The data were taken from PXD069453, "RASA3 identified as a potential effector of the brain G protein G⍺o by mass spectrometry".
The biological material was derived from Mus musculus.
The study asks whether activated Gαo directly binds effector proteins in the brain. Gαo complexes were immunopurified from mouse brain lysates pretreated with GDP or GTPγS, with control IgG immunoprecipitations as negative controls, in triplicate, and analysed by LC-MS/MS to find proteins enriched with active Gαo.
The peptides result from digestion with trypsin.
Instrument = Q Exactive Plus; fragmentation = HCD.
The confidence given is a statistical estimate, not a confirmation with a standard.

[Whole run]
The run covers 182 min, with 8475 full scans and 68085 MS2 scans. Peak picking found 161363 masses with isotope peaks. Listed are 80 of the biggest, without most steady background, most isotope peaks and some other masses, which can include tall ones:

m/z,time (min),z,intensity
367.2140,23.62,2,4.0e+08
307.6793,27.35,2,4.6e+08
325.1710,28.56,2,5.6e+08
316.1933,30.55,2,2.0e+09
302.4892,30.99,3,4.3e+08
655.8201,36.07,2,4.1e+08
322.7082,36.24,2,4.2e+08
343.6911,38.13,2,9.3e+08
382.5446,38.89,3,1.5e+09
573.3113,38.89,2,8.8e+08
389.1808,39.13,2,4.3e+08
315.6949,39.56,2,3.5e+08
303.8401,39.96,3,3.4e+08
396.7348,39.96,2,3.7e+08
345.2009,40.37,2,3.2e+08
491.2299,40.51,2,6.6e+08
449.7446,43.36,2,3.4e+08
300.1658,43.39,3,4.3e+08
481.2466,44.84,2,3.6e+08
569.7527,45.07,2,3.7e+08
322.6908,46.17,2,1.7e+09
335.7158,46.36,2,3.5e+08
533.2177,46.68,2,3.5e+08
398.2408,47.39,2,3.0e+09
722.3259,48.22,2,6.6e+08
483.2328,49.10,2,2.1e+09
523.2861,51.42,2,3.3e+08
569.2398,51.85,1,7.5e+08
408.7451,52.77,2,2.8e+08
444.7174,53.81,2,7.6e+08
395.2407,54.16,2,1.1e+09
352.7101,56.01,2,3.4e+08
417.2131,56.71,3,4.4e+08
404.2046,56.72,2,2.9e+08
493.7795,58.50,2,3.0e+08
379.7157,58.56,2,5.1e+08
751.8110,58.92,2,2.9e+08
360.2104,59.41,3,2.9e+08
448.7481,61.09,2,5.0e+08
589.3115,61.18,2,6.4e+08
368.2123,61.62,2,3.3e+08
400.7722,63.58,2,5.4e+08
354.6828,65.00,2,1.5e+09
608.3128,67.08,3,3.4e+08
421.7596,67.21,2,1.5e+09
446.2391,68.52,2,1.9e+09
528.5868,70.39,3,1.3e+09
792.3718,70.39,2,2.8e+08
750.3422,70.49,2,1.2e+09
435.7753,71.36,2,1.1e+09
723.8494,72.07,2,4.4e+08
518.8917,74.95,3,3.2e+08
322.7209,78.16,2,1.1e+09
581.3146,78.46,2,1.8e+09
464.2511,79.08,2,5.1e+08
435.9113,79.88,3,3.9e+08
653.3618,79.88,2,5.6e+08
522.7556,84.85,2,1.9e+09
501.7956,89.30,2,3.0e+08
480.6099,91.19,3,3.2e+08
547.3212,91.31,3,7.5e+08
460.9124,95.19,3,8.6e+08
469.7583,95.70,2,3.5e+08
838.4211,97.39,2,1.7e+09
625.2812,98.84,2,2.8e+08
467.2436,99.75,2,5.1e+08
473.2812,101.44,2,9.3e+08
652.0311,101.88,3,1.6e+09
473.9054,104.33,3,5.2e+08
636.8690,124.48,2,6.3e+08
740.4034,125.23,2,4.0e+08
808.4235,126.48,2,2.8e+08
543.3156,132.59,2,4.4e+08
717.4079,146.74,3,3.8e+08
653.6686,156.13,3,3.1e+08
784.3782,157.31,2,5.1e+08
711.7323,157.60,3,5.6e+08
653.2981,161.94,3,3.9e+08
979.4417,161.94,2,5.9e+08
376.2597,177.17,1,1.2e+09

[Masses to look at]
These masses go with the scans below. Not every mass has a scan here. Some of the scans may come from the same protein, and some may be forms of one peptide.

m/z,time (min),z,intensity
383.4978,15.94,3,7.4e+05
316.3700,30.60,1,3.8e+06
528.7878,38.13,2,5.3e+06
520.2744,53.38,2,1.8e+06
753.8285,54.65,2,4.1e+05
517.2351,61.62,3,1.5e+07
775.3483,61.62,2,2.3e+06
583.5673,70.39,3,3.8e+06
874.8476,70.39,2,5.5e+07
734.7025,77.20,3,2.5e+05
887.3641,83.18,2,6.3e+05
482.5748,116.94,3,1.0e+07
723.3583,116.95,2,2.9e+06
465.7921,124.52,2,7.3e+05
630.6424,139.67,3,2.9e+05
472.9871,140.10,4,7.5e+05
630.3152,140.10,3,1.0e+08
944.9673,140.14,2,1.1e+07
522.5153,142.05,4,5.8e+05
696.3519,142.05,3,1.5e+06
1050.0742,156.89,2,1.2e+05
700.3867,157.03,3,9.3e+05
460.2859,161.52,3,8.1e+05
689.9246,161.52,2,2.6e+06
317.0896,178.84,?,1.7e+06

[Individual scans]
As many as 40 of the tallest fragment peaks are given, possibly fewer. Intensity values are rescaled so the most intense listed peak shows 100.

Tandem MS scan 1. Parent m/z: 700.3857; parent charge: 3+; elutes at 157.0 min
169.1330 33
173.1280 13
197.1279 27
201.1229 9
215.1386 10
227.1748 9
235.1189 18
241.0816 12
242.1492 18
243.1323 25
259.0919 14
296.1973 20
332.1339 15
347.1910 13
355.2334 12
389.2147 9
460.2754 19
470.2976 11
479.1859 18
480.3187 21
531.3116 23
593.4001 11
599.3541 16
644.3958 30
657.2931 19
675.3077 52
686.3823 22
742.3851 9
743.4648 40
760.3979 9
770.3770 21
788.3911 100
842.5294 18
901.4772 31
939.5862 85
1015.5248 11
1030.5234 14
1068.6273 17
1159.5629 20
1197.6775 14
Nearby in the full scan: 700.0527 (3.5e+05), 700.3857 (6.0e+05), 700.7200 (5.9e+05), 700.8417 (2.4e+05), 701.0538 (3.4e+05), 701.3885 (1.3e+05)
Identified fragments: 242.1492 b2; 355.2334 b3; 389.2147 y3; 599.3541 b5; 686.3823 y6; 742.3851 y14-NH3++
Interpretation: IQIFPVDSAIDTISPLNQK (fairly confident, 90%)
Likely co-fragmented peptide: HPDEPVLLEEPVVLALAEK/3 at m/z 700.05, with 235.1189 b2; 347.1910 y3; 460.2754 y4; 479.1859 b4; 531.3116 y5; 644.3958 y6; 675.3077 b6; 743.4648 y7; 788.3911 b7; 842.5294 y8; 901.4772 b8; 939.5862 y9; 1030.5234 b9; 1068.6273 y10; 1159.5629 b10; 1197.6775 y11

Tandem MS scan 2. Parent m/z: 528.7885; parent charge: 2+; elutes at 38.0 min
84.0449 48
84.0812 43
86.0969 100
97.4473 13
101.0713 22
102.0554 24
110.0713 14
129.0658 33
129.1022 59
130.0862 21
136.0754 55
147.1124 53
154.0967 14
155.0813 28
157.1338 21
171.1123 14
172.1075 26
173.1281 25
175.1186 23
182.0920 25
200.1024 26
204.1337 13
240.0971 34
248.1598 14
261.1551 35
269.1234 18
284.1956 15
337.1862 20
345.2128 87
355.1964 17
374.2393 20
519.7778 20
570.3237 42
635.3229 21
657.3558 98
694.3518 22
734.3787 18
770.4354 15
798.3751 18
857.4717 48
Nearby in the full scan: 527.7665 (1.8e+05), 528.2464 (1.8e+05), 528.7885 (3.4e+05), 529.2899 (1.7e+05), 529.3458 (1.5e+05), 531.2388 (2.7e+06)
Identified fragments: 84.0449 immonium Q-NH3; 84.0812 immonium K-NH3; 86.0969 immonium L/I; 101.0713 a1; 129.1022 y1-H2O; 130.0862 y1-NH3; 147.1124 y1; 155.0813 internal-GP; 172.1075 a2; 182.0920 b2-H2O; 200.1024 b2; 248.1598 y2; 269.1234 b3-H2O; 345.2128 y3; 355.1964 internal-ISGP; 519.7778 precursor-H2O++; 570.3237 y6; 657.3558 y7; 694.3518 b8-H2O; 770.4354 y8; 857.4717 y9
Interpretation: QASISGPAPTK (confident, 99%)

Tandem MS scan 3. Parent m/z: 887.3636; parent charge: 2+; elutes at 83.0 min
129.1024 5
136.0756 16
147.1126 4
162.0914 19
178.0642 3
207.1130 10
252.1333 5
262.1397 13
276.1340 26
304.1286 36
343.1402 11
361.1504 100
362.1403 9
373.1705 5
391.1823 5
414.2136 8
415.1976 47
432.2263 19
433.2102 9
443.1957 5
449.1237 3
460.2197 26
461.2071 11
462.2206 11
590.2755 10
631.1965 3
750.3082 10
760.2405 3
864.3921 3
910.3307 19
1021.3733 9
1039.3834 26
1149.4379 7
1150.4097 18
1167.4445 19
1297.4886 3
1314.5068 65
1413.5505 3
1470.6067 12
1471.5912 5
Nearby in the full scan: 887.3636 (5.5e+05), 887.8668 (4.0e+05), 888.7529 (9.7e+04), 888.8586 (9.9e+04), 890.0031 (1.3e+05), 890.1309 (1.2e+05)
Identified fragments: 129.1024 y1-H2O; 136.0756 immonium Y; 147.1126 y1; 162.0914 a1; 262.1397 y2; 276.1340 a2; 304.1286 b2; 343.1402 b3-H2O; 361.1504 b3; 373.1705 y3-H2O; 391.1823 y3; 432.2263 a4; 443.1957 b4-NH3; 449.1237 internal-C(cam)C(cam)Q; 460.2197 b4; 462.2206 y4; 590.2755 y5; 750.3082 y6; 864.3921 b7; 910.3307 y7; 1021.3733 y8-H2O; 1039.3834 y8; 1149.4379 y9-H2O; 1150.4097 y9-NH3; 1167.4445 y9; 1297.4886 y10-NH3; 1314.5068 y10; 1470.6067 y12
Interpretation: (+26)-YNGVFQEC(cam)C(cam)QAEDK (leaning, 75%); alternatively something else (doubtful, 25%)

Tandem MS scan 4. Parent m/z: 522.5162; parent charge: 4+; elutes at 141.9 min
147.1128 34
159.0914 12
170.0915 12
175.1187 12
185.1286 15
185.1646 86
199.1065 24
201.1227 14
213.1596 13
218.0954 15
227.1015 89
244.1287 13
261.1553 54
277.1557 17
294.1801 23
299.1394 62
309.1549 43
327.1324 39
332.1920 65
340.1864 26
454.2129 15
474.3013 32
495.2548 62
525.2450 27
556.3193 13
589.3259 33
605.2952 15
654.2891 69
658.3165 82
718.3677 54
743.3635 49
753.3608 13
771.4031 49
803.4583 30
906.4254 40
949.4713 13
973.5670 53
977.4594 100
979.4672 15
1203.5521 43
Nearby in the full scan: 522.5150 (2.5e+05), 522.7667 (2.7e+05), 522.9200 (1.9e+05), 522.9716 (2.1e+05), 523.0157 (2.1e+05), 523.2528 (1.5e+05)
Identified fragments: 147.1128 y1; 199.1065 internal-PE-CO; 227.1015 internal-PE; 244.1287 y2-NH3; 261.1553 y2; 277.1557 internal-LY; 299.1394 internal-YY-CO; 327.1324 internal-YY; 332.1920 y3; 340.1864 internal-PEL; 495.2548 y4; 658.3165 y5; 743.3635 b5; 771.4031 y6; 906.4254 b6; 949.4713 a7; 977.4594 b7; 1203.5521 b9
Interpretation: (ac)-RHPYFYAPELLYYANK (fairly confident, 85%); alternatively something else (doubtful, 15%)

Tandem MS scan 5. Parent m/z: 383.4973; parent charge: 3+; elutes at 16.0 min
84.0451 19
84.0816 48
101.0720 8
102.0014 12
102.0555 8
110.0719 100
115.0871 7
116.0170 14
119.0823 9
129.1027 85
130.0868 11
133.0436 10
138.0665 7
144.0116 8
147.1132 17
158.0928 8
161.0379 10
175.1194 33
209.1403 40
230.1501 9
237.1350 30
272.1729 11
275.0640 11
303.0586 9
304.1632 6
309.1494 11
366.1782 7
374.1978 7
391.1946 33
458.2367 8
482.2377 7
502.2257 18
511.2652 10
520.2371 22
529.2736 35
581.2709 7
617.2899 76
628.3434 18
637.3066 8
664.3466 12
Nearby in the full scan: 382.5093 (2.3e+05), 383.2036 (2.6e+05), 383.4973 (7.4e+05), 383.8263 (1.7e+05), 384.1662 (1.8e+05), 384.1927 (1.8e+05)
Identified fragments: 84.0451 immonium E-H2O; 84.0816 immonium K-NH3; 102.0555 immonium E; 133.0436 a1; 158.0928 y1-NH3; 175.1194 y1; 303.0586 b2-H2O; 304.1632 y2; 309.1494 y5++; 391.1946 y3; 502.2257 y4-H2O; 520.2371 y4; 617.2899 y5
Interpretation: C(cam)C(cam)T(-h2o)KPESER (fairly confident, 85%); alternatively something else (doubtful, 15%)

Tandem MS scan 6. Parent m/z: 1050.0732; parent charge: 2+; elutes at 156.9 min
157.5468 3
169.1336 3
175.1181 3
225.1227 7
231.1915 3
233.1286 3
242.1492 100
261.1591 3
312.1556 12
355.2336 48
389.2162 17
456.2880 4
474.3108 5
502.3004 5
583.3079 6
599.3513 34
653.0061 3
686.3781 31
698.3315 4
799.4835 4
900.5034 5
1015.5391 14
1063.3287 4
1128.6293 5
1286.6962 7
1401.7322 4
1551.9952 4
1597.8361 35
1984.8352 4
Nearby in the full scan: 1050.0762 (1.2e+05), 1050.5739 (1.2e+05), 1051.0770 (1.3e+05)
The same neutral mass as scan 1, at another charge and at about the same time. Shared peaks include that scan's b2, b3, b5, y3 and y6.
Identified fragments: 225.1227 b2-NH3; 242.1492 b2; 261.1591 internal-IF; 312.1556 internal-PVD; 355.2336 b3; 389.2162 y3; 502.3004 b4; 583.3079 internal-PVDSAI; 599.3513 b5; 686.3781 y6; 900.5034 y8; 1015.5391 y9; 1128.6293 y10; 1286.6962 y12; 1401.7322 y13; 1597.8361 b15
Interpretation: IQIFPVDSAIDTISPLNQK (confident, 99%)

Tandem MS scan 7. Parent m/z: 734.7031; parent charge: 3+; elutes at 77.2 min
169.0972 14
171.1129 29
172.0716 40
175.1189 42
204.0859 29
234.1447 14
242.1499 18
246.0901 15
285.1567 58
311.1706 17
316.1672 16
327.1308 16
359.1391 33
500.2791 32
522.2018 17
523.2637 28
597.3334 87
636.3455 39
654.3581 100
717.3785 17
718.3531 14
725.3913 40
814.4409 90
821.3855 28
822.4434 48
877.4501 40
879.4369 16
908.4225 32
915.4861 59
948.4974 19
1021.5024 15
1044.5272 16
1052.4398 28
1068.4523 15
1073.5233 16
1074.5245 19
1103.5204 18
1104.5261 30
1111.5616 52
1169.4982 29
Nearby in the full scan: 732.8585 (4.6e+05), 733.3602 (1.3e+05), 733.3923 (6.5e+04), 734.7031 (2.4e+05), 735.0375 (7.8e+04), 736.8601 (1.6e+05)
Identified fragments: 175.1189 y1; 242.1499 internal-GLA; 500.2791 y5-NH3; 523.2637 b6; 636.3455 b7; 717.3785 y7; 814.4409 y8; 915.4861 y9; 1021.5024 b11; 1044.5272 y10
Interpretation: GSGLAHLPSSNHETPEATLAGR (fairly confident, 90%)

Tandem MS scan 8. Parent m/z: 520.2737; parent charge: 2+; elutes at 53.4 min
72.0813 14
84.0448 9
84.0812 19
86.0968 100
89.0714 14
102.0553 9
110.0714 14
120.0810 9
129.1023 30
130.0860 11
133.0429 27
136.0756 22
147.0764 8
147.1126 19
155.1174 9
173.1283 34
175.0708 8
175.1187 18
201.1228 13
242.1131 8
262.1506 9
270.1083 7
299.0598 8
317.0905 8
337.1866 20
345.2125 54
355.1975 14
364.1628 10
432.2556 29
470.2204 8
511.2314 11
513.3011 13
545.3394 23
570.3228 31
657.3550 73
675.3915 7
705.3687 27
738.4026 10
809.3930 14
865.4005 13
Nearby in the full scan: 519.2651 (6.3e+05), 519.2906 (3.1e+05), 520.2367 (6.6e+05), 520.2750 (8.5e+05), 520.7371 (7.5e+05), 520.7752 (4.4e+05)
Against scan 2, this peptide measures about 17.03 Da lighter. The peaks in common include that scan's y1, y3, y6 and y7.
Identified fragments: 84.0448 a1; 84.0812 immonium K-NH3; 86.0968 immonium L/I; 129.1023 y1-H2O; 130.0860 y1-NH3; 147.1126 y1; 173.1283 internal-SI-CO; 201.1228 internal-SI; 242.1131 a3; 270.1083 b3; 345.2125 y3; 355.1975 internal-ISGP; 470.2204 b5; 513.3011 y5; 570.3228 y6; 657.3550 y7
Interpretation: (pyro)-QASISGPAPTK (confident, 99%)
Likely co-fragmented peptide: SSC(cam)C(cam)LGLSR/2 at m/z 520.24, with 175.0708 b2; 175.1187 y1; 262.1506 y2; 432.2556 y4; 545.3394 y5; 705.3687 y6; 865.4005 y7

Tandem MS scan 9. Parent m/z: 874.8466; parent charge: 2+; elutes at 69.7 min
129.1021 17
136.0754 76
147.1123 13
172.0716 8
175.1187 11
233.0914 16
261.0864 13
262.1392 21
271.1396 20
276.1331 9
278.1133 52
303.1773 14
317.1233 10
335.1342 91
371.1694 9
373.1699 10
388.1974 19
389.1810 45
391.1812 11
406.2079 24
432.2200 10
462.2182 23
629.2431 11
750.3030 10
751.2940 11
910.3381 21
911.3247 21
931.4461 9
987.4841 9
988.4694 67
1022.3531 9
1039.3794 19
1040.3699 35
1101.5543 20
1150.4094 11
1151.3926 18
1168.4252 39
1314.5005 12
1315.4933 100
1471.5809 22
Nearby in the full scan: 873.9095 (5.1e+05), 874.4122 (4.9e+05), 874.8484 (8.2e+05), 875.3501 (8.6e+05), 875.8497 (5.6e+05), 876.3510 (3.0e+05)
Identified fragments: 129.1021 y1-H2O; 136.0754 immonium Y; 147.1123 y1; 172.0716 internal-NG; 261.0864 b2-NH3; 262.1392 y2; 271.1396 internal-NGV; 276.1331 internal-FQ; 278.1133 b2; 317.1233 b3-H2O; 335.1342 b3; 373.1699 y3-H2O; 391.1812 y3; 462.2182 y4; 751.2940 y6; 911.3247 y7; 1022.3531 y8-H2O; 1040.3699 y8; 1150.4094 y9-H2O; 1151.3926 y9-NH3; 1168.4252 y9; 1315.4933 y10; 1471.5809 y12
Interpretation: YNGVFQEC(cam)C(cam)Q(deam)AEDK (fairly confident, 95%)

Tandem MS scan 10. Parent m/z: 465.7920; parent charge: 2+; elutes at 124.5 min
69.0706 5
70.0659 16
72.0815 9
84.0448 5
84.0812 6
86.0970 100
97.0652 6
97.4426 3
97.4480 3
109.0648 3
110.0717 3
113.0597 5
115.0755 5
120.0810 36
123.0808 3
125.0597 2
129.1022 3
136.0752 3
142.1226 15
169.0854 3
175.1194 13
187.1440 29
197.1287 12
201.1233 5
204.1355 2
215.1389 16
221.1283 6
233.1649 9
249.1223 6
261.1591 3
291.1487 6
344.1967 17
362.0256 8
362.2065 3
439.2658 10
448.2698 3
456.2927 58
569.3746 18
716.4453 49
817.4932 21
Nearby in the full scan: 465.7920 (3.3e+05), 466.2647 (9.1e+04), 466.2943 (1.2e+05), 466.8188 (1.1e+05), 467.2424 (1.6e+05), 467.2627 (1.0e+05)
Identified fragments: 70.0659 immonium P; 86.0970 immonium L/I; 120.0810 immonium F; 175.1194 y1; 187.1440 a2; 197.1287 b2-H2O; 215.1389 b2; 221.1283 internal-TF-CO; 233.1649 internal-FL-CO; 249.1223 internal-TF; 261.1591 internal-FL; 344.1967 b3-H2O; 362.2065 b3; 439.2658 y4-NH3; 456.2927 y4; 569.3746 y5; 716.4453 y6; 817.4932 y7
Interpretation: ITFLPLAR (confident, 99%)

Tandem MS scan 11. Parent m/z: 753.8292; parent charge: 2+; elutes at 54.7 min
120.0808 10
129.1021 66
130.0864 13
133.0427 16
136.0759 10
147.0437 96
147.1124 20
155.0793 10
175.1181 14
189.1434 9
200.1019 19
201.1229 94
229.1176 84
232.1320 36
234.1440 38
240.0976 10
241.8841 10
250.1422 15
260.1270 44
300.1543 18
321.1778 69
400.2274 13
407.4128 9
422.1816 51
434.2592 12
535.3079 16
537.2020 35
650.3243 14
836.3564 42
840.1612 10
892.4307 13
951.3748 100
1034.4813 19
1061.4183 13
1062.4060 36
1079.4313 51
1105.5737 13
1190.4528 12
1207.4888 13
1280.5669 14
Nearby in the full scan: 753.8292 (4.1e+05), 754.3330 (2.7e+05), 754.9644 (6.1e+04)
Identified fragments: 133.0427 immonium C(cam); 175.1181 y1; 200.1019 internal-AQ; 201.1229 a2; 229.1176 b2; 300.1543 b3; 422.1816 y3; 537.2020 y4; 836.3564 y7; 951.3748 y8; 1061.4183 y9-H2O; 1062.4060 y9-NH3; 1079.4313 y9; 1190.4528 y10-NH3; 1207.4888 y10
Interpretation: DLAQQN(deam)GELDSC(cam)R (confident, 99%)

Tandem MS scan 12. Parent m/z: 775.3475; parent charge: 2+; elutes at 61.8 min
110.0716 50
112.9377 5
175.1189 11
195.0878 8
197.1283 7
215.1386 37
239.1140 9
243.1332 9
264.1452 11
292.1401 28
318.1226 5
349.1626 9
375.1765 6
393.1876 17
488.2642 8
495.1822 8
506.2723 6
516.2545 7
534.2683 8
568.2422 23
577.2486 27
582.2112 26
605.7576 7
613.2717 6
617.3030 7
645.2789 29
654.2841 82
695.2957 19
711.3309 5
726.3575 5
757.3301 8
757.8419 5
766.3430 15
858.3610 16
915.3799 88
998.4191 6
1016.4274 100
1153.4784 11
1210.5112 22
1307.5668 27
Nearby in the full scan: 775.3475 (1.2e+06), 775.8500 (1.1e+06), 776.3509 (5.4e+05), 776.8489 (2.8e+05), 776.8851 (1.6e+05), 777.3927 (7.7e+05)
Identified fragments: 110.0716 immonium H; 175.1189 y1; 195.0878 internal-GH; 215.1386 a2; 239.1140 internal-HT; 243.1332 b2; 292.1401 internal-PGH; 318.1226 y2-NH3; 393.1876 internal-PGHT; 495.1822 y3; 506.2723 a5; 516.2545 b5-H2O; 534.2683 b5; 568.2422 y9-H2O++; 577.2486 y9++; 582.2112 y4; 605.7576 y10++; 613.2717 internal-PGHTGY; 617.3030 b6-H2O; 645.2789 y11-H2O++; 654.2841 y11++; 695.2957 y5; 766.3430 precursor-H2O++; 858.3610 y6; 915.3799 y7; 998.4191 y8-H2O; 1016.4274 y8; 1153.4784 y9; 1210.5112 y10; 1307.5668 y11
Interpretation: ELPGHTGYLSC(cam)C(cam)R (confident, 99%)

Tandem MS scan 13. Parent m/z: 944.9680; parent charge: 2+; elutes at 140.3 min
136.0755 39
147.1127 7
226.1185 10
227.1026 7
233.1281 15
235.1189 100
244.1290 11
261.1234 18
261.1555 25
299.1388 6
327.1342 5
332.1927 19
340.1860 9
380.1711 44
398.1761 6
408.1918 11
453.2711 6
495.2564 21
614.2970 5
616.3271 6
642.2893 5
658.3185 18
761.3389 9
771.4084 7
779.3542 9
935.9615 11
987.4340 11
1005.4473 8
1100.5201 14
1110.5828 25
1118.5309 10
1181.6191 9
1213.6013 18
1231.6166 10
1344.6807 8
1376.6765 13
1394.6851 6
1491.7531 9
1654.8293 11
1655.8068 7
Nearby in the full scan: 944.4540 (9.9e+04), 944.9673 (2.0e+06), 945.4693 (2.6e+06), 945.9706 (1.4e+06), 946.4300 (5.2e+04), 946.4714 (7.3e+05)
Compared with scan 4, the neutral mass is about 198.11 Da lighter. Recurring here: scan 4's y1, y2, y3, y4, y5 and y6. Moved by the same mass: scan 4's b7 to 779.3542 (b6 here), b9 to 1005.4473 (b8 here).
Identified fragments: 136.0755 immonium Y; 147.1127 y1; 227.1026 internal-PE; 233.1281 internal-PY-CO; 235.1189 b2; 244.1290 y2-NH3; 261.1234 internal-PY; 261.1555 y2; 299.1388 internal-YY-CO; 327.1342 internal-YY; 332.1927 y3; 340.1860 internal-PEL; 380.1711 b3-H2O; 408.1918 internal-PYF; 453.2711 internal-PELL; 495.2564 y4; 642.2893 internal-PYFYA; 658.3185 y5; 761.3389 b6-H2O; 771.4084 y6; 779.3542 b6; 935.9615 precursor-H2O++; 987.4340 b8-H2O; 1005.4473 b8; 1100.5201 b9-H2O; 1110.5828 y9; 1118.5309 b9; 1181.6191 y10; 1213.6013 b10-H2O; 1231.6166 b10; 1344.6807 y11; 1376.6765 b11-H2O; 1394.6851 b11; 1491.7531 y12; 1654.8293 y13
Interpretation: HPYFYAPELLYYANK (confident, 99%)

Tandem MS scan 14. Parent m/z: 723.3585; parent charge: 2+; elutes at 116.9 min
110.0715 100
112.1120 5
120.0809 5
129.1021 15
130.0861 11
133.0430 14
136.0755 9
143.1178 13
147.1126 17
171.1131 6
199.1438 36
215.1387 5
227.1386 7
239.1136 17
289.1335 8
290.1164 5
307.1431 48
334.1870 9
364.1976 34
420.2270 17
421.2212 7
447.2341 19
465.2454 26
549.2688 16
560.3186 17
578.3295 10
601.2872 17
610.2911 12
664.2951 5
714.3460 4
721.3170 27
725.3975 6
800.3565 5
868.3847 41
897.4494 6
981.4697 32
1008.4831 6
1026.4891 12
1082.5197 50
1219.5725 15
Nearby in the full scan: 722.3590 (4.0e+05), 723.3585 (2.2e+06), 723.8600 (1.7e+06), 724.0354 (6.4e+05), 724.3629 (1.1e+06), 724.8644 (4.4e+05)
Identified fragments: 110.0715 immonium H; 120.0809 immonium F; 129.1021 y1-H2O; 130.0861 y1-NH3; 133.0430 immonium C(cam); 147.1126 y1; 199.1438 a2; 215.1387 internal-TL; 227.1386 b2; 239.1136 internal-HT; 289.1335 y2-H2O; 290.1164 y2-NH3; 307.1431 y2; 364.1976 b3; 420.2270 y3; 447.2341 b4-H2O; 465.2454 b4; 549.2688 y4; 560.3186 b5-H2O; 578.3295 b5; 601.2872 y10-H2O++; 610.2911 y10++; 664.2951 y5; 714.3460 precursor-H2O++; 721.3170 y6; 725.3975 b6; 868.3847 y7; 897.4494 b8; 981.4697 y8; 1008.4831 b9-H2O; 1026.4891 b9; 1082.5197 y9; 1219.5725 y10
Interpretation: (+26)-SLHTLFGDELC(cam)K (fairly confident, 90%)

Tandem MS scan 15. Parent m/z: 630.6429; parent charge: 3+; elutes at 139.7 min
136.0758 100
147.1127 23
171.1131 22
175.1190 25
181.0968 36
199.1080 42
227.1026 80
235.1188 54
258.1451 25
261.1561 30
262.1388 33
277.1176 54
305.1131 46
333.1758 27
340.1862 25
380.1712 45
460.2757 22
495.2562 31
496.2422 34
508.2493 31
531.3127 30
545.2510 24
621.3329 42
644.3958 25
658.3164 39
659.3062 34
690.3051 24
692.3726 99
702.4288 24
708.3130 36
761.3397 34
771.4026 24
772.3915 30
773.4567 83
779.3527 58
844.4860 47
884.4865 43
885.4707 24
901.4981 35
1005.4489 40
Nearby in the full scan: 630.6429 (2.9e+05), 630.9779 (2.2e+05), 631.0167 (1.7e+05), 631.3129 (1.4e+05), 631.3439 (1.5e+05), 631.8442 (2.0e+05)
Relative to scan 13, the neutral mass is about 0.99 Da heavier. Shared peaks include that scan's b2, b6, b8 and y1. Shifted by that mass: scan 13's y2 to 262.1388, y3 to 333.1758, y4 to 496.2422, y5 to 659.3062, y6 to 772.3915.
Identified fragments: 136.0758 immonium Y; 147.1127 y1; 235.1188 b2; 262.1388 y2; 333.1758 y3; 340.1862 internal-PEL; 380.1712 b3-H2O; 496.2422 y4; 545.2510 b4; 659.3062 y5; 690.3051 b5-H2O; 708.3130 b5; 761.3397 b6-H2O; 772.3915 y6; 779.3527 b6; 885.4707 y7; 1005.4489 b8
Interpretation: HPYFYAPELLYYAN(deam)K (fairly confident, 95%)

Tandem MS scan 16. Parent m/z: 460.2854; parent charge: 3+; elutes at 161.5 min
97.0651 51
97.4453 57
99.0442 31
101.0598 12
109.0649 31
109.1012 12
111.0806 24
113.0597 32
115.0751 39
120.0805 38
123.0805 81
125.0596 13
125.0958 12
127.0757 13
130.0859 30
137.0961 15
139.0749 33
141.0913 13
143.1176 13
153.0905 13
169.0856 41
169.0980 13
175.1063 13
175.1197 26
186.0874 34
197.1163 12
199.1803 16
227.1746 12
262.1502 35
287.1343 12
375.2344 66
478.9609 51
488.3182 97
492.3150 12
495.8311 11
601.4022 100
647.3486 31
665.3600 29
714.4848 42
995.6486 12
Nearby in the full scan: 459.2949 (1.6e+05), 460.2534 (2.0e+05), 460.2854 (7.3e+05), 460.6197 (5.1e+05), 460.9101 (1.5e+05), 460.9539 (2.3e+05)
Identified fragments: 175.1197 y1; 186.0874 b3; 262.1502 y2; 287.1343 b4; 375.2344 y3; 488.3182 y4; 492.3150 internal-PPALL; 601.4022 y5; 647.3486 b8-H2O; 665.3600 b8; 714.4848 y6
Interpretation: GGATPPALLLLLSR (confident, 99%)

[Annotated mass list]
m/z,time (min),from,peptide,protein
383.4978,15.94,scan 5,C(cam)C(cam)T(-h2o)KPESER,"ALB of Bos taurus, a contaminant"
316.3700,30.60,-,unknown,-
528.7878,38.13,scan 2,QASISGPAPTK,Syn1
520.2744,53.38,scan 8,(pyro)-QASISGPAPTK,Syn1
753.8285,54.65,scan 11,DLAQQN(deam)GELDSC(cam)R,Cep170b
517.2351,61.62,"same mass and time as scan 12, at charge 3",ELPGHTGYLSC(cam)C(cam)R,Gnb2 (or a close relative)
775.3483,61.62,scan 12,ELPGHTGYLSC(cam)C(cam)R,Gnb2 (or a close relative)
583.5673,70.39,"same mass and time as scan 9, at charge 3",YNGVFQEC(cam)C(cam)Q(deam)AEDK,"ALB of Bos taurus, a contaminant"
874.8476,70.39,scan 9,YNGVFQEC(cam)C(cam)Q(deam)AEDK,"ALB of Bos taurus, a contaminant"
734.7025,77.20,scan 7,GSGLAHLPSSNHETPEATLAGR,Cep170b
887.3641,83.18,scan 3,(+26)-YNGVFQEC(cam)C(cam)QAEDK (uncertain),"ALB of Bos taurus, a contaminant, if the peptide is right"
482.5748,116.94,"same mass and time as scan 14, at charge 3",(+26)-SLHTLFGDELC(cam)K,"ALB of Bos taurus, a contaminant"
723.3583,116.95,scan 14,(+26)-SLHTLFGDELC(cam)K,"ALB of Bos taurus, a contaminant"
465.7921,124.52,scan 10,ITFLPLAR,Ksr1
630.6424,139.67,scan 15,HPYFYAPELLYYAN(deam)K,"ALB of Bos taurus, a contaminant"
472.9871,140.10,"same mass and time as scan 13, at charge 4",HPYFYAPELLYYANK,"ALB of Bos taurus, a contaminant"
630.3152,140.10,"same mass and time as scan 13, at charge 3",HPYFYAPELLYYANK,"ALB of Bos taurus, a contaminant"
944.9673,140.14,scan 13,HPYFYAPELLYYANK,"ALB of Bos taurus, a contaminant"
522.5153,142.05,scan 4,(ac)-RHPYFYAPELLYYANK,"ALB of Bos taurus, a contaminant"
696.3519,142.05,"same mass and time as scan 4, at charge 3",(ac)-RHPYFYAPELLYYANK,"ALB of Bos taurus, a contaminant"
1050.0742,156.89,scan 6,IQIFPVDSAIDTISPLNQK,Ppp1r21
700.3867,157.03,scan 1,IQIFPVDSAIDTISPLNQK,Ppp1r21
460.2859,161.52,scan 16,GGATPPALLLLLSR,Vps51
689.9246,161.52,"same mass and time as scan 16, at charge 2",GGATPPALLLLLSR,Vps51
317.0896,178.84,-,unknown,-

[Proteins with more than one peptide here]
- Scans 4, 5, 9, 13, 14 and 15: 5 peptides of Albumin (ALB, P02769, Bos taurus), a common contaminant. These scans cover residues 89-100, 168-197 and 460-468 of its 607 residues. Scan 3 may belong here too.
- Scans 7 and 11: 2 peptides of Centrosomal protein of 170 kDa protein B (Cep170b, Q80U49). These scans cover residues 197-209 and 1041-1062 of its 1574 residues.